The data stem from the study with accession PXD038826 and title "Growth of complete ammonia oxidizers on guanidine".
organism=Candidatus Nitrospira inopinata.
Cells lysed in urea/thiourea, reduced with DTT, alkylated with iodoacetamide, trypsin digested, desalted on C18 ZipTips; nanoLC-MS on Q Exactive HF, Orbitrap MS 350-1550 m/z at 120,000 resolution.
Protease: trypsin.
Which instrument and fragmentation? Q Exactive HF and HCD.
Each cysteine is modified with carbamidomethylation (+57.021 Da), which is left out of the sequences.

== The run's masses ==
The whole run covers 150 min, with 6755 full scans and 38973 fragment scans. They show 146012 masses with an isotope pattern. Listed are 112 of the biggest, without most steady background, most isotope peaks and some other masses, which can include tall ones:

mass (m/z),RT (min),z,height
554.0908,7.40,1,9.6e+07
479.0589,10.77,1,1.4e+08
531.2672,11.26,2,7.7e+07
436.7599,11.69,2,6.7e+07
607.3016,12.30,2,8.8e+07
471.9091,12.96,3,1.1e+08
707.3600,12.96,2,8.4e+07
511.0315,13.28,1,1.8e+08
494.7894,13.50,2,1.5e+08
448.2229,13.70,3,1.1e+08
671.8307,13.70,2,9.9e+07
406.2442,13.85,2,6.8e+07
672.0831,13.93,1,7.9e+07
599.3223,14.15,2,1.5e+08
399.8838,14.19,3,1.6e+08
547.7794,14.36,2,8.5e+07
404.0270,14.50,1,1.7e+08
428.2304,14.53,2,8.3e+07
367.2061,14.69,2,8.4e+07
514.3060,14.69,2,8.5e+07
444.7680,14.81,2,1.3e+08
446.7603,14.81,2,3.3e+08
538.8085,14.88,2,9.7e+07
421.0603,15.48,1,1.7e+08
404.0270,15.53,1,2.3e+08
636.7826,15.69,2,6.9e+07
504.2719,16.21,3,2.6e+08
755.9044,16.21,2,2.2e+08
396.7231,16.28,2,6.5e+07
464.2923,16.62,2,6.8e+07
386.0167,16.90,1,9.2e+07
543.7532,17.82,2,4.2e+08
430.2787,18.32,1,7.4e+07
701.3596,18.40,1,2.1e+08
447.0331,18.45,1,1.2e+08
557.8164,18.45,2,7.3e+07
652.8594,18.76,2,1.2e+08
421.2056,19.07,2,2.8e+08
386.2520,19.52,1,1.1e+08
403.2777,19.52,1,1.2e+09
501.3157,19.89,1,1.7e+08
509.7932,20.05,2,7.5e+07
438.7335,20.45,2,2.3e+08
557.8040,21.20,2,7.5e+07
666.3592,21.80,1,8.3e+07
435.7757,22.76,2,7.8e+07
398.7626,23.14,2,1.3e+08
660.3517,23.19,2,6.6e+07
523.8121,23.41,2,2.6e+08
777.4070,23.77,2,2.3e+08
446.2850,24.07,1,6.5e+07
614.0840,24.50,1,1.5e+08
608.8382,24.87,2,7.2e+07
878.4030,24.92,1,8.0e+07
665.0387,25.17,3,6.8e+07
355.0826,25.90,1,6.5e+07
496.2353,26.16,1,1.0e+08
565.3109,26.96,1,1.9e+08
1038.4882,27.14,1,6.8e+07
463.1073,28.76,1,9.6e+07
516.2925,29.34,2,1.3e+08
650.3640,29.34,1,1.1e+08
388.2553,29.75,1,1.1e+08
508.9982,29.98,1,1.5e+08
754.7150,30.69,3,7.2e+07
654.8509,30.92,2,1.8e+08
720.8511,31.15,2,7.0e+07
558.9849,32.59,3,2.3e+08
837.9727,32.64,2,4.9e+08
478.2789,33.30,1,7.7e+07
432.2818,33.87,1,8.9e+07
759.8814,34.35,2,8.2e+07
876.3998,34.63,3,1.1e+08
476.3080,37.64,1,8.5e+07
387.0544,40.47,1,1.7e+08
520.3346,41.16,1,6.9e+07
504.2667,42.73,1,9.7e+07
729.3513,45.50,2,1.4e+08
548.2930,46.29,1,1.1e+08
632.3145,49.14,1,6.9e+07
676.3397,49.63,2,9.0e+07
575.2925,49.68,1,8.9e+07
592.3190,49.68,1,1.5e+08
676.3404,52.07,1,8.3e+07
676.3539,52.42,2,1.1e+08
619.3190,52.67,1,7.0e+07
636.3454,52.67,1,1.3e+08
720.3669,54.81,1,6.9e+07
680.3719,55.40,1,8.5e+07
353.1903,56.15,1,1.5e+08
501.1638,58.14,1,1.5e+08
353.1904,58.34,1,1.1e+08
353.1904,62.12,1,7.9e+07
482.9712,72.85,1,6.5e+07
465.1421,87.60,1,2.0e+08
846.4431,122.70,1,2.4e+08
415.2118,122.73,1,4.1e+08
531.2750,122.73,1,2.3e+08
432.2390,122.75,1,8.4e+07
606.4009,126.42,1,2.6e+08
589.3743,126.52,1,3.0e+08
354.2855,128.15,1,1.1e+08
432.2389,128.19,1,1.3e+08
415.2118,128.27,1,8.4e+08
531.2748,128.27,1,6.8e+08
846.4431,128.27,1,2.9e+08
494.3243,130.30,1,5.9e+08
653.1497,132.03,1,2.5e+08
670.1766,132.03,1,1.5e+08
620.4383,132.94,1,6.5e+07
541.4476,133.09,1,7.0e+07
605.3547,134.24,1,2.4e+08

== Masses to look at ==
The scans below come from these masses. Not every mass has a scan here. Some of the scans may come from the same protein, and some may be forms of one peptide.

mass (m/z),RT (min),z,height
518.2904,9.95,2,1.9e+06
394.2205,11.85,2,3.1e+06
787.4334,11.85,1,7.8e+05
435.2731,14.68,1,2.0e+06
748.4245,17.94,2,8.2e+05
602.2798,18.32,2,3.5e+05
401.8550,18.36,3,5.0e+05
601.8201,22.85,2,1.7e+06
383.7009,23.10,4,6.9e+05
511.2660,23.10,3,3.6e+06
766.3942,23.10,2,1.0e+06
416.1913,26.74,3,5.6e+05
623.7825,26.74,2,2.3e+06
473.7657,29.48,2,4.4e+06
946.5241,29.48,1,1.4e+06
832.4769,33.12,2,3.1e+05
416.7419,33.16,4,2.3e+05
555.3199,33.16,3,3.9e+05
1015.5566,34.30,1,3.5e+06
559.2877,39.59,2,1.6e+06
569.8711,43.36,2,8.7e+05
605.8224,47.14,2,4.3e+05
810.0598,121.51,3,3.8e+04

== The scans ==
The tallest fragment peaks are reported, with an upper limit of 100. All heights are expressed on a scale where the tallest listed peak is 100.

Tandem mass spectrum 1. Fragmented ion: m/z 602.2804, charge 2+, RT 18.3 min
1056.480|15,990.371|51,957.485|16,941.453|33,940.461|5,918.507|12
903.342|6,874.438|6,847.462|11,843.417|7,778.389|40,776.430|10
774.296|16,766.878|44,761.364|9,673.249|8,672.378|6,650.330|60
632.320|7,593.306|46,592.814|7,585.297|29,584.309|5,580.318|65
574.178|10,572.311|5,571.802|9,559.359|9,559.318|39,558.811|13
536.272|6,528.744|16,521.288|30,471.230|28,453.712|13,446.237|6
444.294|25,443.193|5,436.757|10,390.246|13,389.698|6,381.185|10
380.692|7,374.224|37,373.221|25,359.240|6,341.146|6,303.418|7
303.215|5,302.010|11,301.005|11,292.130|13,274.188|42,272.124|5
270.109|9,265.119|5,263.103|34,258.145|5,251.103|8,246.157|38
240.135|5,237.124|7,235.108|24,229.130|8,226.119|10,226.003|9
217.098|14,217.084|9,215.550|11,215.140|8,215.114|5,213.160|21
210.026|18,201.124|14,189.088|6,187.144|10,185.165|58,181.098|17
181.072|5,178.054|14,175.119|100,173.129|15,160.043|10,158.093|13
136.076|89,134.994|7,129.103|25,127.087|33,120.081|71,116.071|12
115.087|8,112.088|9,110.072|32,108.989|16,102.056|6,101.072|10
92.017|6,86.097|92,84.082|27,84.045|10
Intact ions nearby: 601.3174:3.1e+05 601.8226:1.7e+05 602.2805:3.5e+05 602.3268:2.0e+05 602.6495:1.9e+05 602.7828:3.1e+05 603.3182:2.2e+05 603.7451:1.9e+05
Peak assignments: 175.119 -> y(1) | 303.215 -> y(2) | 390.246 -> y(3) | 521.288 -> y(4) | 650.330 -> y(5) | 778.389 -> y(6) | 389.698 -> y(6)^2 | 941.453 -> y(7) | 471.230 -> y(7)^2 | 1056.480 -> y(8) | 528.744 -> y(8)^2 | 263.103 -> b(2) | 158.093 -> y(1)-NH3 | 373.221 -> y(3)-NH3 | 632.320 -> y(5)-H2O | 761.364 -> y(6)-NH3 | 380.692 -> y(6)-H2O^2 | 381.185 -> y(6)-NH3^2 | 235.108 -> a(2) | 84.045 -> imm E-H2O | 84.082 -> imm K-NH3 | 101.072 -> imm Q | 102.056 -> imm E | 112.088 -> imm R-NH3 | 120.081 -> imm F | 136.076 -> imm Y
Possible peptides:
- FDYQEMSKR, probability 0.99
Source protein: Putative ABC transporter, auxiliary component, ATP-dependent toluene efflux transporter (NITINOP_1574, A0A0S4KRA5, Candidatus Nitrospira)

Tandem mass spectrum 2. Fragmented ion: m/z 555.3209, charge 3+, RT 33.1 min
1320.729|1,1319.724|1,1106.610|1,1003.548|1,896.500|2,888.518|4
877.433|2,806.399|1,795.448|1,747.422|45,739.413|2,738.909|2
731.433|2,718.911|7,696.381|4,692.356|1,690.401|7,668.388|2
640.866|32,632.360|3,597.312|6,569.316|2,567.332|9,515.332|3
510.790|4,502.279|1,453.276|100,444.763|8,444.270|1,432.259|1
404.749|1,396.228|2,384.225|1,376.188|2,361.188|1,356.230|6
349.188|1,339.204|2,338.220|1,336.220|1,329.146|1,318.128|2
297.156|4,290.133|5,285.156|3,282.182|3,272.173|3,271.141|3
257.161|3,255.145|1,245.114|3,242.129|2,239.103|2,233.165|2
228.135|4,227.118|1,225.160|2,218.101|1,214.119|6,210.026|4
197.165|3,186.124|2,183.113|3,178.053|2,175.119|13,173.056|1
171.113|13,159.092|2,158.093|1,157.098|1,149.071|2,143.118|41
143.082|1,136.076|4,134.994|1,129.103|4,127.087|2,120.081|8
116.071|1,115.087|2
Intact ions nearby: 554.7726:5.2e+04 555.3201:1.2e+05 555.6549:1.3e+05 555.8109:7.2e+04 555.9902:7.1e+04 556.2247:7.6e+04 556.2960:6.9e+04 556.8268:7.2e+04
Peak assignments: 175.119 -> y(1) | 515.332 -> y(5) | 336.220 -> y(6)^2 | 404.749 -> y(7)^2 | 453.276 -> y(8)^2 | 510.790 -> y(9)^2 | 567.332 -> y(10)^2 | 640.866 -> y(11)^2 | 690.401 -> y(12)^2 | 718.911 -> y(13)^2 | 747.422 -> y(14)^2 | 171.113 -> b(2) | 228.135 -> b(3) | 285.156 -> b(4) | 384.225 -> b(5) | 158.093 -> y(1)-NH3 | 257.161 -> y(2)-NH3 | 888.518 -> y(8)-NH3 | 444.763 -> y(8)-NH3^2 | 1003.548 -> y(9)-NH3 | 502.279 -> y(9)-NH3^2 | 738.909 -> y(14)-NH3^2 | 795.448 -> y(15)-NH3^2 | 143.118 -> a(2) | 356.230 -> a(5) | 129.103 -> GV-CO internal | 157.098 -> GV internal | 214.119 -> GGV internal | 361.188 -> GGVF internal | 376.188 -> FLD internal | 632.360 -> PHRGAI internal | 120.081 -> imm F | 739.413 -> y(14)-NH3^2 iso1
Possible peptides:
- GLGGVFLDPHRGAIVR, probability 0.99
Source protein: Putative Blue copper protein (NITINOP_0542, A0A0S4KQS4, Candidatus Nitrospira)

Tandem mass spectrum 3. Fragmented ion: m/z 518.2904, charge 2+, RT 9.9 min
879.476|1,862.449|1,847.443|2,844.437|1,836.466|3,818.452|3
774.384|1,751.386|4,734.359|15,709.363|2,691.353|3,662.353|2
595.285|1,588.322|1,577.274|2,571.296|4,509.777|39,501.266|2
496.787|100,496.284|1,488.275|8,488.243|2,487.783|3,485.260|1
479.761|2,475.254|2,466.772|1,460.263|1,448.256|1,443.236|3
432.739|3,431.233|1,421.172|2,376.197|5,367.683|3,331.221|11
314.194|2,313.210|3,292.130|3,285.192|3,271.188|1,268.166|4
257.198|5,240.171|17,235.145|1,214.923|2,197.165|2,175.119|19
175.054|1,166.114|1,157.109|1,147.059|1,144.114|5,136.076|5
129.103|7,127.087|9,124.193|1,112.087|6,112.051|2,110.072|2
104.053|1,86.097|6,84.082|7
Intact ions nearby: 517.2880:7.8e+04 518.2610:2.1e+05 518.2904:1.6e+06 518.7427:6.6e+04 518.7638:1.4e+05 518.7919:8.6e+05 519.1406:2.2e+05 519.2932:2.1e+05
Peak assignments: 175.119 -> y(1) | 331.221 -> y(2) | 460.263 -> y(3) | 588.322 -> y(4) | 751.386 -> y(5) | 376.197 -> y(5)^2 | 432.739 -> y(6)^2 | 285.192 -> b(2) | 448.256 -> b(3) | 431.233 -> b(6)^2 | 157.109 -> y(1)-H2O | 313.210 -> y(2)-H2O | 314.194 -> y(2)-NH3 | 443.236 -> y(3)-NH3 | 571.296 -> y(4)-NH3 | 734.359 -> y(5)-NH3 | 367.683 -> y(5)-NH3^2 | 847.443 -> y(6)-NH3 | 268.166 -> b(2)-NH3 | 844.437 -> b(6)-NH3 | 144.114 -> a(1) | 257.198 -> a(2) | 509.777 -> precursor-NH3^2 | 292.130 -> YQ internal | 421.172 -> YQE internal | 577.274 -> YQER internal | 86.097 -> imm L/I | 112.087 -> imm R-NH3 | 136.076 -> imm Y
Possible peptides:
- K[Carbamyl]IYQERR, probability 0.65
- [Carbamyl]-KIYQERR, probability 0.20
The peaks do not settle the modification site.
Source protein: Aminotransferase (dapL, A0A0S4KSR8, Candidatus Nitrospira)

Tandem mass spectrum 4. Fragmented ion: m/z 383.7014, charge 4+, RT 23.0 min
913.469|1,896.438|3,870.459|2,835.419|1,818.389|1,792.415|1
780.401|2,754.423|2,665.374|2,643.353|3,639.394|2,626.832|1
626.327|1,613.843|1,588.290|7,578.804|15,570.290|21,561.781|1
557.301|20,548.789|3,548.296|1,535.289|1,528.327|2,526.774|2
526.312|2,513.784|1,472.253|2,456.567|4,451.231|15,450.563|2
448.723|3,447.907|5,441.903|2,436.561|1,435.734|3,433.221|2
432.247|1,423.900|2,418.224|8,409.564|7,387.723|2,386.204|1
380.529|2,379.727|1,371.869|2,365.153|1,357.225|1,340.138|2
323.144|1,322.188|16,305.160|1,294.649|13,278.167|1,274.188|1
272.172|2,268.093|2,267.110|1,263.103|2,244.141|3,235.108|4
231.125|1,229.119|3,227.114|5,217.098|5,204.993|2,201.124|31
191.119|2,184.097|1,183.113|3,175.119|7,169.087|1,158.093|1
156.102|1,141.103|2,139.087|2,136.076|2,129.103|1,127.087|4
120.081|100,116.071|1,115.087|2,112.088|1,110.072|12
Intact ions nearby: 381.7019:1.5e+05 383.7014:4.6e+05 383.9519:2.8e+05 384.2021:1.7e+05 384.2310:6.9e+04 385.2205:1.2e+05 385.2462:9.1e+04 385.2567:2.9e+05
Peak assignments: no assignments
Possible peptides: unassigned

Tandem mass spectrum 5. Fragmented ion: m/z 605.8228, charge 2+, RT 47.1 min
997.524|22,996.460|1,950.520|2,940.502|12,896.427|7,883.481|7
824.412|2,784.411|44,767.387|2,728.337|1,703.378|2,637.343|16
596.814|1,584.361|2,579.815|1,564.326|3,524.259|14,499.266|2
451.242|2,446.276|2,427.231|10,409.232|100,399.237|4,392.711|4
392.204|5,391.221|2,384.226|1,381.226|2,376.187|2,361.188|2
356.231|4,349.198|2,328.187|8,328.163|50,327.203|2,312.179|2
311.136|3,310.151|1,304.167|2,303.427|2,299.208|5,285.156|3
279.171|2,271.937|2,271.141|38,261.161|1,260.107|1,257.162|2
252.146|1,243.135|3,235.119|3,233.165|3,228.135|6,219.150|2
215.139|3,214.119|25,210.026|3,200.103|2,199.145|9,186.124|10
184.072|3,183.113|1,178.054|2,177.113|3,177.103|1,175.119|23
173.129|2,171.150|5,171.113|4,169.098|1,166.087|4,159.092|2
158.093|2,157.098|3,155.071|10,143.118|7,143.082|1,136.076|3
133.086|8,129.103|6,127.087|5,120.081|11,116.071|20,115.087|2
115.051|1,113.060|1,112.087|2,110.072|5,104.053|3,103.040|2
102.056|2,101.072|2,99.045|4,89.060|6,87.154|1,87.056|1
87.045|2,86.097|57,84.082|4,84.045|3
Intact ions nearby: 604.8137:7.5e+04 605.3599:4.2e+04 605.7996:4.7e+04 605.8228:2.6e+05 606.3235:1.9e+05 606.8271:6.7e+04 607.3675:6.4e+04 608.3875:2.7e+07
Peak assignments: 175.119 -> y(1) | 312.179 -> y(2) | 409.232 -> y(3) | 524.259 -> y(4) | 637.343 -> y(5) | 784.411 -> y(6) | 392.711 -> y(6)^2 | 883.481 -> y(7) | 940.502 -> y(8) | 997.524 -> y(9) | 499.266 -> y(9)^2 | 214.119 -> b(2) | 271.141 -> b(3) | 328.163 -> b(4) | 427.231 -> b(5) | 158.093 -> y(1)-NH3 | 391.221 -> y(3)-H2O | 392.204 -> y(3)-NH3 | 767.387 -> y(6)-NH3 | 310.151 -> b(4)-H2O | 186.124 -> a(2) | 399.237 -> a(5) | 596.814 -> precursor-H2O^2 | 87.056 -> GG-CO internal | 115.051 -> GG internal | 129.103 -> GV-CO internal | 143.118 -> LG-CO internal | 157.098 -> GV internal | 171.113 -> LG internal | 228.135 -> LGG internal | 233.165 -> FL-CO internal | 235.119 -> PH internal | 261.161 -> FL internal | 304.167 -> GVF internal | 327.203 -> LGGV internal | 361.188 -> GGVF internal | 376.187 -> FLD internal | 86.097 -> imm L/I | 110.072 -> imm H | 112.087 -> imm R-NH3 | 120.081 -> imm F
Possible peptides:
- [Carbamyl]-GLGGVFLDPHR, probability 0.90
Source protein: Putative Blue copper protein (NITINOP_0542, A0A0S4KQS4, Candidatus Nitrospira)

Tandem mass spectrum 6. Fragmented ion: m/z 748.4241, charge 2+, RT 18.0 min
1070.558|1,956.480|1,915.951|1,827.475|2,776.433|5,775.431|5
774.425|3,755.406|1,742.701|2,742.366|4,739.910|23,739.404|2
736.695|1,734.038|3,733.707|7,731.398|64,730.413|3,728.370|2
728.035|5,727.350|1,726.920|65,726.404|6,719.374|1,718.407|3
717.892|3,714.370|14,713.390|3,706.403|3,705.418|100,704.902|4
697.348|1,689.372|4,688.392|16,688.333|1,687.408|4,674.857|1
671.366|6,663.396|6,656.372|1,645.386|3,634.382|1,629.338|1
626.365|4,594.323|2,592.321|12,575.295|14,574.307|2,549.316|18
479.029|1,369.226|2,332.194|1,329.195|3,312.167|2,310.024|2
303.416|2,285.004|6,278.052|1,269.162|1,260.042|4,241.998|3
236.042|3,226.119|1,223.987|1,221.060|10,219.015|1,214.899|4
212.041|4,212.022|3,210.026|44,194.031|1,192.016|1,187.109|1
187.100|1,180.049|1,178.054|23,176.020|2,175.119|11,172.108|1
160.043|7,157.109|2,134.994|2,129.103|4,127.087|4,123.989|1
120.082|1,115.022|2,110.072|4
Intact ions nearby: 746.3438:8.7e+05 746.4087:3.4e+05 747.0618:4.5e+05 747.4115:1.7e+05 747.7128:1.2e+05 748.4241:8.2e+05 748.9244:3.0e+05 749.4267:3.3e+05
Peak assignments: no assignments
Possible peptides: no reliable match

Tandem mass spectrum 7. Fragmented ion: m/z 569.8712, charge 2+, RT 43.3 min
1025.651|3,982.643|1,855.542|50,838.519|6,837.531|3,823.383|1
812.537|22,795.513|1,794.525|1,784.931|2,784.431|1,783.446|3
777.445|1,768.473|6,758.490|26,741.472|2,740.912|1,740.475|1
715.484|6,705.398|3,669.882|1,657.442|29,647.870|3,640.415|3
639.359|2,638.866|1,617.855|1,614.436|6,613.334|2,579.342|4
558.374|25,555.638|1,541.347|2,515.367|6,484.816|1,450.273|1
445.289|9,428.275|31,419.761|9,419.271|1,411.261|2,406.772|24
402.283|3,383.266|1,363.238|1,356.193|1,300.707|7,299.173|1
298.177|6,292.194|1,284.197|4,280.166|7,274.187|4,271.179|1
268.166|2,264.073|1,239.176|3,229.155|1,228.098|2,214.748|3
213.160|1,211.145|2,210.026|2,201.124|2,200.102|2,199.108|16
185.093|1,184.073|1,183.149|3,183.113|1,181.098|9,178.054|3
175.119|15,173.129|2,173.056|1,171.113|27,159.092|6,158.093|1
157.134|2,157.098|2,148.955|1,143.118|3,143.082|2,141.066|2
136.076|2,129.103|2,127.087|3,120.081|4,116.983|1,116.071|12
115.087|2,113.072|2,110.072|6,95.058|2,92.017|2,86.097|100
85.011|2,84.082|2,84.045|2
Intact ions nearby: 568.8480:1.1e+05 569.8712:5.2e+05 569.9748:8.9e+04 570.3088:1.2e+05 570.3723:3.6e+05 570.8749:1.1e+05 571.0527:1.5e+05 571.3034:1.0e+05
Peak assignments: 175.119 -> y(1) | 274.187 -> y(2) | 445.289 -> y(3) | 558.374 -> y(4) | 657.442 -> y(5) | 758.490 -> y(6) | 855.542 -> y(7) | 428.275 -> y(7)^2 | 484.816 -> y(8)^2 | 1025.651 -> y(9) | 171.113 -> b(2) | 284.197 -> b(3) | 158.093 -> y(1)-NH3 | 541.347 -> y(4)-NH3 | 640.415 -> y(5)-NH3 | 740.475 -> y(6)-H2O | 837.531 -> y(7)-H2O | 838.519 -> y(7)-NH3 | 419.271 -> y(7)-H2O^2 | 419.761 -> y(7)-NH3^2 | 363.238 -> b(4)-H2O | 143.118 -> a(2) | 173.129 -> TV-CO internal | 181.098 -> PT-H2O internal | 183.113 -> TV-H2O internal | 183.149 -> LP-CO internal | 199.108 -> PT internal | 201.124 -> TV internal | 211.145 -> LP internal | 213.160 -> VI internal | 268.166 -> GLP internal | 271.179 -> K[Carbamyl]V internal | 280.166 -> PTV-H2O internal | 298.177 -> PTV internal | 411.261 -> LPTV internal | 86.097 -> imm L/I
Possible peptides:
- LGLPTVIK[Carbamyl]VR, probability 0.90
Source protein: Putative Blue copper protein (NITINOP_0542, A0A0S4KQS4, Candidatus Nitrospira)

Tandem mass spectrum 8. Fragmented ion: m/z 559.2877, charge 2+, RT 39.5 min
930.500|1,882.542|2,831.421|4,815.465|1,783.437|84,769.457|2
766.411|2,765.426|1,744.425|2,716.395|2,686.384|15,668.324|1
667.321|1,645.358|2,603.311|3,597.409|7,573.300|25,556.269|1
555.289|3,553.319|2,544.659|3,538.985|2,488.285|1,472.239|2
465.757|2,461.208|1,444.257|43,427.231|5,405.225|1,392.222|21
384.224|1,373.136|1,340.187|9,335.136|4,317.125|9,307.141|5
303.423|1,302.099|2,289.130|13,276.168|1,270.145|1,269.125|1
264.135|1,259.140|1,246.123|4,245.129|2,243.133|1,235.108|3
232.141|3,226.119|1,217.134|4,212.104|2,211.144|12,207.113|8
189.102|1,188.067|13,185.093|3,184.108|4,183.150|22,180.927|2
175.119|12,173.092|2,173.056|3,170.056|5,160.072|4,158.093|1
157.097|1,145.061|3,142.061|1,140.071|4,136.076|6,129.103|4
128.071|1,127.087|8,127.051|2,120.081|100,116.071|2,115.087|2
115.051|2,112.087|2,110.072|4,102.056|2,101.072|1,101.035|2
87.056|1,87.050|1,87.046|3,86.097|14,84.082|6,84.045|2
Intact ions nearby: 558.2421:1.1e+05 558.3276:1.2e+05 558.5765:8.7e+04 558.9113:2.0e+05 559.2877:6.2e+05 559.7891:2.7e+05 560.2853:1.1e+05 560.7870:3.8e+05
Peak assignments: 175.119 -> y(1) | 276.168 -> y(2) | 444.257 -> y(4) | 573.300 -> y(5) | 686.384 -> y(6) | 783.437 -> y(7) | 392.222 -> y(7)^2 | 930.500 -> y(8) | 465.757 -> y(8)^2 | 101.035 -> b(1) | 188.067 -> b(2) | 335.136 -> b(3) | 158.093 -> y(1)-NH3 | 259.140 -> y(2)-NH3 | 427.231 -> y(4)-NH3 | 555.289 -> y(5)-H2O | 556.269 -> y(5)-NH3 | 765.426 -> y(7)-H2O | 766.411 -> y(7)-NH3 | 170.056 -> b(2)-H2O | 317.125 -> b(3)-H2O | 160.072 -> a(2) | 307.141 -> a(3) | 173.092 -> AT internal | 183.150 -> PI-CO internal | 207.113 -> SF-CO internal | 211.144 -> PI internal | 217.134 -> FP-CO internal | 235.108 -> SF internal | 243.133 -> IE internal | 245.129 -> FP internal | 270.145 -> PAT internal | 340.187 -> PIE internal | 84.045 -> imm E-H2O | 86.097 -> imm L/I | 102.056 -> imm E | 112.087 -> imm R-NH3 | 120.081 -> imm F
Possible peptides:
- [Carbamyl]-GSFPIEPATR, probability 0.85
Source protein: Aminotransferase (dapL, A0A0S4KSR8, Candidatus Nitrospira)

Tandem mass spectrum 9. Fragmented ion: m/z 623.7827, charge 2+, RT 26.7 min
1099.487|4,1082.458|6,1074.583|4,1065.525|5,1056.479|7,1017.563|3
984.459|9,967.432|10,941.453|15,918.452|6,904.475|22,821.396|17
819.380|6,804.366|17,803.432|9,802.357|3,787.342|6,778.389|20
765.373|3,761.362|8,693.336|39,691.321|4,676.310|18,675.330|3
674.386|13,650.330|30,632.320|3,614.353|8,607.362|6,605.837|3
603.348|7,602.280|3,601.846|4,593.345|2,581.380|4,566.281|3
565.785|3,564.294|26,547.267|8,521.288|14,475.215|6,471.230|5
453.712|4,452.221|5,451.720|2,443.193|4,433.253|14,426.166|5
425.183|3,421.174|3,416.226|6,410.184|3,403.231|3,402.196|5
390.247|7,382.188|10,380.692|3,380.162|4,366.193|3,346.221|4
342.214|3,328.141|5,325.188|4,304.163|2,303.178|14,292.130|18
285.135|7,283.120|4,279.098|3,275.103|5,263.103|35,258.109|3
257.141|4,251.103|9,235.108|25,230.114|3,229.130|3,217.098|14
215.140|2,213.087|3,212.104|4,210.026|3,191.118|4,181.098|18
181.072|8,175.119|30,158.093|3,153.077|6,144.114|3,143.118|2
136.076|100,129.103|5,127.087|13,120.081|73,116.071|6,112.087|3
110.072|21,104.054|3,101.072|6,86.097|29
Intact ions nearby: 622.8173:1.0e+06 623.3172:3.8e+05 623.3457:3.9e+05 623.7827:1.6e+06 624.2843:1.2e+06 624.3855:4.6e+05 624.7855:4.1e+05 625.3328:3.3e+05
Relative to scan 1, the neutral mass is about 43.00 Da heavier. Recurring here: that scan's b(2) and y(1). Shifted by that mass: that scan's y(2) to 346.221, y(3) to 433.253, y(4) to 564.294, y(5) to 693.336, y(6) to 821.396.
Peak assignments: 175.119 -> y(1) | 346.221 -> y(2) | 433.253 -> y(3) | 564.294 -> y(4) | 693.336 -> y(5) | 821.396 -> y(6) | 984.459 -> y(7) | 1099.487 -> y(8) | 263.103 -> b(2) | 426.166 -> b(3) | 158.093 -> y(1)-NH3 | 416.226 -> y(3)-NH3 | 547.267 -> y(4)-NH3 | 675.330 -> y(5)-H2O | 676.310 -> y(5)-NH3 | 804.366 -> y(6)-NH3 | 402.196 -> y(6)-H2O^2 | 967.432 -> y(7)-NH3 | 1082.458 -> y(8)-NH3 | 235.108 -> a(2) | 230.114 -> QE-CO internal | 251.103 -> DY-CO internal | 258.109 -> QE internal | 279.098 -> DY internal | 292.130 -> YQ internal | 421.174 -> YQE internal | 101.072 -> imm Q | 104.054 -> imm M | 112.087 -> imm R-NH3 | 120.081 -> imm F | 136.076 -> imm Y
Possible peptides:
- FDYQEMSK[Carbamyl]R, probability 0.90
Source protein: Putative ABC transporter, auxiliary component, ATP-dependent toluene efflux transporter (NITINOP_1574, A0A0S4KRA5, Candidatus Nitrospira)

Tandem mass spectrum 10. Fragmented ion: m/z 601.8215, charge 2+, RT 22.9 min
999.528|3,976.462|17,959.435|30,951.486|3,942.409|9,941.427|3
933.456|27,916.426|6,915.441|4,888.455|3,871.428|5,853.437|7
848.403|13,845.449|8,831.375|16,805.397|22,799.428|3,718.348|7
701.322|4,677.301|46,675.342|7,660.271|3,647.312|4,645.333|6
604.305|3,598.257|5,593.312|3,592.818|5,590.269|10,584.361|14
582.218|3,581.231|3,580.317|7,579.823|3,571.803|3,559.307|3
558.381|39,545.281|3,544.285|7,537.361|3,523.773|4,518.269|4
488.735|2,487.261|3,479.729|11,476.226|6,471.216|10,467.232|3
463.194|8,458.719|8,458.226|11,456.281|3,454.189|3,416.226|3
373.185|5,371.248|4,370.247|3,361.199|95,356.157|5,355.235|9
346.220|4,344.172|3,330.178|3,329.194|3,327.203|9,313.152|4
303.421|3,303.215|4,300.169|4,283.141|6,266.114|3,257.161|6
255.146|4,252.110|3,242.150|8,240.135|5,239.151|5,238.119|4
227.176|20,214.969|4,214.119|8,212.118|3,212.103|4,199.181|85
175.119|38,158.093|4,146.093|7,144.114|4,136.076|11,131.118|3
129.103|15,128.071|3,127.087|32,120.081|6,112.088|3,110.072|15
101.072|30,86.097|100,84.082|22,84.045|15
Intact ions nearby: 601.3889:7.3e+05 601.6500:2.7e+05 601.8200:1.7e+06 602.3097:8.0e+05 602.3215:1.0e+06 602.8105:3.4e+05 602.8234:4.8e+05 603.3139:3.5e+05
Peak assignments: 175.119 -> y(1) | 361.199 -> y(2) | 476.226 -> y(3) | 590.269 -> y(4) | 677.301 -> y(5) | 848.403 -> y(6) | 976.462 -> y(7) | 488.735 -> y(7)^2 | 545.281 -> y(8)^2 | 227.176 -> b(2) | 355.235 -> b(3) | 158.093 -> y(1)-NH3 | 344.172 -> y(2)-NH3 | 660.271 -> y(5)-NH3 | 831.375 -> y(6)-NH3 | 959.435 -> y(7)-NH3 | 479.729 -> y(7)-H2O^2 | 199.181 -> a(2) | 592.818 -> precursor-H2O^2 | 242.150 -> IQ internal | 300.169 -> QK[Carbamyl] internal | 373.185 -> K[Carbamyl]SN internal | 84.045 -> imm Q-NH3 | 86.097 -> imm L/I | 101.072 -> imm Q | 112.088 -> imm R-NH3
Possible peptides:
- LIQK[Carbamyl]SNDWR, probability 0.90
Source protein: Putative ABC transporter, auxiliary component, ATP-dependent toluene efflux transporter (NITINOP_1574, A0A0S4KRA5, Candidatus Nitrospira)

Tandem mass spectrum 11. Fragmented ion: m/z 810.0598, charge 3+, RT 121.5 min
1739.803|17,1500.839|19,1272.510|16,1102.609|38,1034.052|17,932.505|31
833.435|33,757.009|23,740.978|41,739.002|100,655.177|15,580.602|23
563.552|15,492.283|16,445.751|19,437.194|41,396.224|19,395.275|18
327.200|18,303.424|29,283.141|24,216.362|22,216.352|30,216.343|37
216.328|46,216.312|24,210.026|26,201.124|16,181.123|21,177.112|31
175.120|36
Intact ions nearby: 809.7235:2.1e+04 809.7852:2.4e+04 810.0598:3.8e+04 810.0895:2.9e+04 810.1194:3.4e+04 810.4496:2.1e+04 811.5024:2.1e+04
Peak assignments: no assignments
Possible peptides: unidentified

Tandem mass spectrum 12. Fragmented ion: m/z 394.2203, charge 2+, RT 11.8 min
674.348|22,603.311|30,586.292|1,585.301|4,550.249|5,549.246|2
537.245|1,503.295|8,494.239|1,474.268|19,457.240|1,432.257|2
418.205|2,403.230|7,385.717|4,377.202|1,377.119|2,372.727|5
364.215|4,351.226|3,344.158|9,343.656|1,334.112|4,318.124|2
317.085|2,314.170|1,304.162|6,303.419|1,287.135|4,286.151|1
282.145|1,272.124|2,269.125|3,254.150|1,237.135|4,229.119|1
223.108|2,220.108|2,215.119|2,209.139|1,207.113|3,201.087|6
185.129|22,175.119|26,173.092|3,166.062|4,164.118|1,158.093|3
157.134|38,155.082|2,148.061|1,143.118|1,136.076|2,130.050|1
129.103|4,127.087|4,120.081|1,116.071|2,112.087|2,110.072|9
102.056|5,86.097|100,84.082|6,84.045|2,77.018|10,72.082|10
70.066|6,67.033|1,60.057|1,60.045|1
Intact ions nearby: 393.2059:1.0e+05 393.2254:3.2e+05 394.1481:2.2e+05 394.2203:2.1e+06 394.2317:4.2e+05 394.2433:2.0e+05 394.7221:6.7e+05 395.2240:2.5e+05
Peak assignments: 175.119 -> y(1) | 304.162 -> y(2) | 403.230 -> y(3) | 474.268 -> y(4) | 603.311 -> y(5) | 674.348 -> y(6) | 185.129 -> b(2) | 314.170 -> b(3) | 158.093 -> y(1)-NH3 | 286.151 -> y(2)-H2O | 287.135 -> y(2)-NH3 | 457.240 -> y(4)-NH3 | 585.301 -> y(5)-H2O | 157.134 -> a(2) | 173.092 -> AE-CO internal | 201.087 -> AE internal | 229.119 -> VE internal | 272.124 -> AEA internal | 72.082 -> imm V | 84.045 -> imm E-H2O | 86.097 -> imm L/I | 102.056 -> imm E | 112.087 -> imm R-NH3
Possible peptides:
- LAEAVER, probability 0.99
Source protein: Aminotransferase (dapL, A0A0S4KSR8, Candidatus Nitrospira)

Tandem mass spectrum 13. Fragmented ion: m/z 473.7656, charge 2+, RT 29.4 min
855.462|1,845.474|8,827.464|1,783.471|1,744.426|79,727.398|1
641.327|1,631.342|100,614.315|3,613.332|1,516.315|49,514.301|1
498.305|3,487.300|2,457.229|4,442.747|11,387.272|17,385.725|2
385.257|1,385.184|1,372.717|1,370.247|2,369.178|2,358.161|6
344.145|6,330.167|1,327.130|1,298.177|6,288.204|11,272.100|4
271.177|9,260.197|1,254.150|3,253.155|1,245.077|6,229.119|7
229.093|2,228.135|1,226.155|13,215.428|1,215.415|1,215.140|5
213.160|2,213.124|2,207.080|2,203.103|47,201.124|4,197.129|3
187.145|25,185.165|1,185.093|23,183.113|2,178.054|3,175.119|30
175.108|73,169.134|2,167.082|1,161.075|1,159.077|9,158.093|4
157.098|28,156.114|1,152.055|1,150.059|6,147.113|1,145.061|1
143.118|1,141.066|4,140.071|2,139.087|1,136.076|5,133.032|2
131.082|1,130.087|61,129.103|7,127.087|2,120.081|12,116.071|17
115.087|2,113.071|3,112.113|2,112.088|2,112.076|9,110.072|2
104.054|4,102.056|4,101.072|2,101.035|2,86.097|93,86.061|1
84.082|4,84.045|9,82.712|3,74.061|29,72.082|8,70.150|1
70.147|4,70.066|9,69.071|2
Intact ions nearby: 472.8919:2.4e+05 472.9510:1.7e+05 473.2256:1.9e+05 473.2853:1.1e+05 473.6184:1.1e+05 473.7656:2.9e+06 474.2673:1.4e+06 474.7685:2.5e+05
Peak assignments: 175.119 -> y(1) | 288.204 -> y(2) | 387.272 -> y(3) | 516.315 -> y(4) | 631.342 -> y(5) | 744.426 -> y(6) | 372.717 -> y(6)^2 | 845.474 -> y(7) | 203.103 -> b(2) | 158.093 -> y(1)-NH3 | 271.177 -> y(2)-NH3 | 370.247 -> y(3)-NH3 | 498.305 -> y(4)-H2O | 613.332 -> y(5)-H2O | 614.315 -> y(5)-NH3 | 727.398 -> y(6)-NH3 | 827.464 -> y(7)-H2O | 185.093 -> b(2)-H2O | 298.177 -> b(3)-H2O | 74.061 -> a(1) | 175.108 -> a(2) | 185.165 -> VL-CO internal | 187.145 -> TI-CO internal | 197.129 -> TI-H2O internal | 201.124 -> ID-CO internal | 213.160 -> VL internal | 215.140 -> TI internal | 229.119 -> ID internal | 245.077 -> DE internal | 330.167 -> TID internal | 344.145 -> DEV internal | 358.161 -> IDE internal | 457.229 -> IDEV internal | 72.082 -> imm V | 84.045 -> imm E-H2O | 86.097 -> imm L/I | 102.056 -> imm E | 112.088 -> imm R-NH3
Possible peptides:
- TTIDEVLR, probability 0.99
Source protein: Putative ABC transporter, auxiliary component, ATP-dependent toluene efflux transporter (NITINOP_1574, A0A0S4KRA5, Candidatus Nitrospira)

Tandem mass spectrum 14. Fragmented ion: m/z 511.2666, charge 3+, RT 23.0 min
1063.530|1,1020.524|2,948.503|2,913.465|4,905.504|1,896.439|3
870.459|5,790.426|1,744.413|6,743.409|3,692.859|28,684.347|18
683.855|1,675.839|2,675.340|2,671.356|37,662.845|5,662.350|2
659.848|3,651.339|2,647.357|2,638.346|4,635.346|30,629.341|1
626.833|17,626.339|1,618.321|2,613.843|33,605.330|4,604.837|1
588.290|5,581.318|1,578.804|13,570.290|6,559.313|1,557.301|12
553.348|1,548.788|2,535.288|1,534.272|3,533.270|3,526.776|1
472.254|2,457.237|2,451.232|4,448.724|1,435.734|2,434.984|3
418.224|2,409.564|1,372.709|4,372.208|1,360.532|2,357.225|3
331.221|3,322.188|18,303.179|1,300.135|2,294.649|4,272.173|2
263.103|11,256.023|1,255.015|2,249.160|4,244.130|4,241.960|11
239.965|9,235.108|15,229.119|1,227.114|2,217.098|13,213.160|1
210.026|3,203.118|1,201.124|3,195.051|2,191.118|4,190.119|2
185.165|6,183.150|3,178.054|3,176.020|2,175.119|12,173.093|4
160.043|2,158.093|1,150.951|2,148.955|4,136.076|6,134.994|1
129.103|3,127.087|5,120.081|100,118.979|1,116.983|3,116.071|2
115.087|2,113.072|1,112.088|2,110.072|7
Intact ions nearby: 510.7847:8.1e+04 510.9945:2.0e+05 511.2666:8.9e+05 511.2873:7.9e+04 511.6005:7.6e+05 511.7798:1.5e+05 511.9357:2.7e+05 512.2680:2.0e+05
Peak assignments: 175.119 -> y(1) | 322.188 -> y(2) | 451.232 -> y(3) | 588.290 -> y(4) | 294.649 -> y(4)^2 | 913.465 -> y(7) | 457.237 -> y(7)^2 | 535.288 -> y(8)^2 | 578.804 -> y(9)^2 | 635.346 -> y(10)^2 | 692.859 -> y(11)^2 | 263.103 -> b(2) | 158.093 -> y(1)-NH3 | 896.439 -> y(7)-NH3 | 448.724 -> y(7)-NH3^2 | 526.776 -> y(8)-NH3^2 | 570.290 -> y(9)-NH3^2 | 626.339 -> y(10)-H2O^2 | 626.833 -> y(10)-NH3^2 | 683.855 -> y(11)-H2O^2 | 684.347 -> y(11)-NH3^2 | 235.108 -> a(2) | 201.124 -> LS internal | 229.119 -> DL internal | 357.225 -> LSR internal | 472.254 -> DLSR internal | 110.072 -> imm H | 112.088 -> imm R-NH3 | 120.081 -> imm F
Possible peptides:
- FDLSRPGK[Carbamyl]HEFR, probability 0.85
Source protein: Putative Blue copper protein (NITINOP_0542, A0A0S4KQS4, Candidatus Nitrospira)

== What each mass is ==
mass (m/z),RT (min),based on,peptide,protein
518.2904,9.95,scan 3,K[Carbamyl]IYQERR (site uncertain),dapL
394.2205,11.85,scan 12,LAEAVER,dapL
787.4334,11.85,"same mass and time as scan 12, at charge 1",LAEAVER,dapL
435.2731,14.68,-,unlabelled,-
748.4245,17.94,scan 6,unlabelled,-
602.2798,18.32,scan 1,FDYQEMSKR,"Putative ABC transporter, auxiliary component, ATP-dependent toluene efflux transporter (A0A0S4KRA5)"
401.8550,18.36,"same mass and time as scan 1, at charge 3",FDYQEMSKR,"Putative ABC transporter, auxiliary component, ATP-dependent toluene efflux transporter (A0A0S4KRA5)"
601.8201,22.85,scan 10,LIQK[Carbamyl]SNDWR,"Putative ABC transporter, auxiliary component, ATP-dependent toluene efflux transporter (A0A0S4KRA5)"
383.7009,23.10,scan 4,unlabelled,-
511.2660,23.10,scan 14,FDLSRPGK[Carbamyl]HEFR,Putative Blue copper protein (A0A0S4KQS4)
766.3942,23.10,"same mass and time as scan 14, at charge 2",FDLSRPGK[Carbamyl]HEFR,Putative Blue copper protein (A0A0S4KQS4)
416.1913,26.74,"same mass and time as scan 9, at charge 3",FDYQEMSK[Carbamyl]R,"Putative ABC transporter, auxiliary component, ATP-dependent toluene efflux transporter (A0A0S4KRA5)"
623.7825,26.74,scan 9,FDYQEMSK[Carbamyl]R,"Putative ABC transporter, auxiliary component, ATP-dependent toluene efflux transporter (A0A0S4KRA5)"
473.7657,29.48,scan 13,TTIDEVLR,"Putative ABC transporter, auxiliary component, ATP-dependent toluene efflux transporter (A0A0S4KRA5)"
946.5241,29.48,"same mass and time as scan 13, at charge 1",TTIDEVLR,"Putative ABC transporter, auxiliary component, ATP-dependent toluene efflux transporter (A0A0S4KRA5)"
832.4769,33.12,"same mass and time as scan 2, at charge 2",GLGGVFLDPHRGAIVR,Putative Blue copper protein (A0A0S4KQS4)
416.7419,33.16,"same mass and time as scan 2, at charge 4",GLGGVFLDPHRGAIVR,Putative Blue copper protein (A0A0S4KQS4)
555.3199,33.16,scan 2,GLGGVFLDPHRGAIVR,Putative Blue copper protein (A0A0S4KQS4)
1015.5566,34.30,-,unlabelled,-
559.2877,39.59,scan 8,[Carbamyl]-GSFPIEPATR,dapL
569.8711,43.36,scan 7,LGLPTVIK[Carbamyl]VR,Putative Blue copper protein (A0A0S4KQS4)
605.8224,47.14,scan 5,[Carbamyl]-GLGGVFLDPHR,Putative Blue copper protein (A0A0S4KQS4)
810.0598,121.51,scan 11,unlabelled,-

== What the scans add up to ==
- Scans 1, 9, 10 and 13: 3 peptides of Putative ABC transporter, auxiliary component, ATP-dependent toluene efflux transporter (NITINOP_1574, A0A0S4KRA5, Candidatus Nitrospira). These scans cover residues 51-58, 86-94 and 166-174 of its 219 residues.
- Scans 2, 5, 7 and 14: 4 peptides of Putative Blue copper protein (NITINOP_0542, A0A0S4KQS4, Candidatus Nitrospira). These scans cover residues 64-73 and 105-132 of its 151 residues.
- Scans 3, 8 and 12: 3 peptides of Aminotransferase (dapL, A0A0S4KSR8, Candidatus Nitrospira). These scans cover residues 2-11, 300-306 and 379-385 of its 391 residues.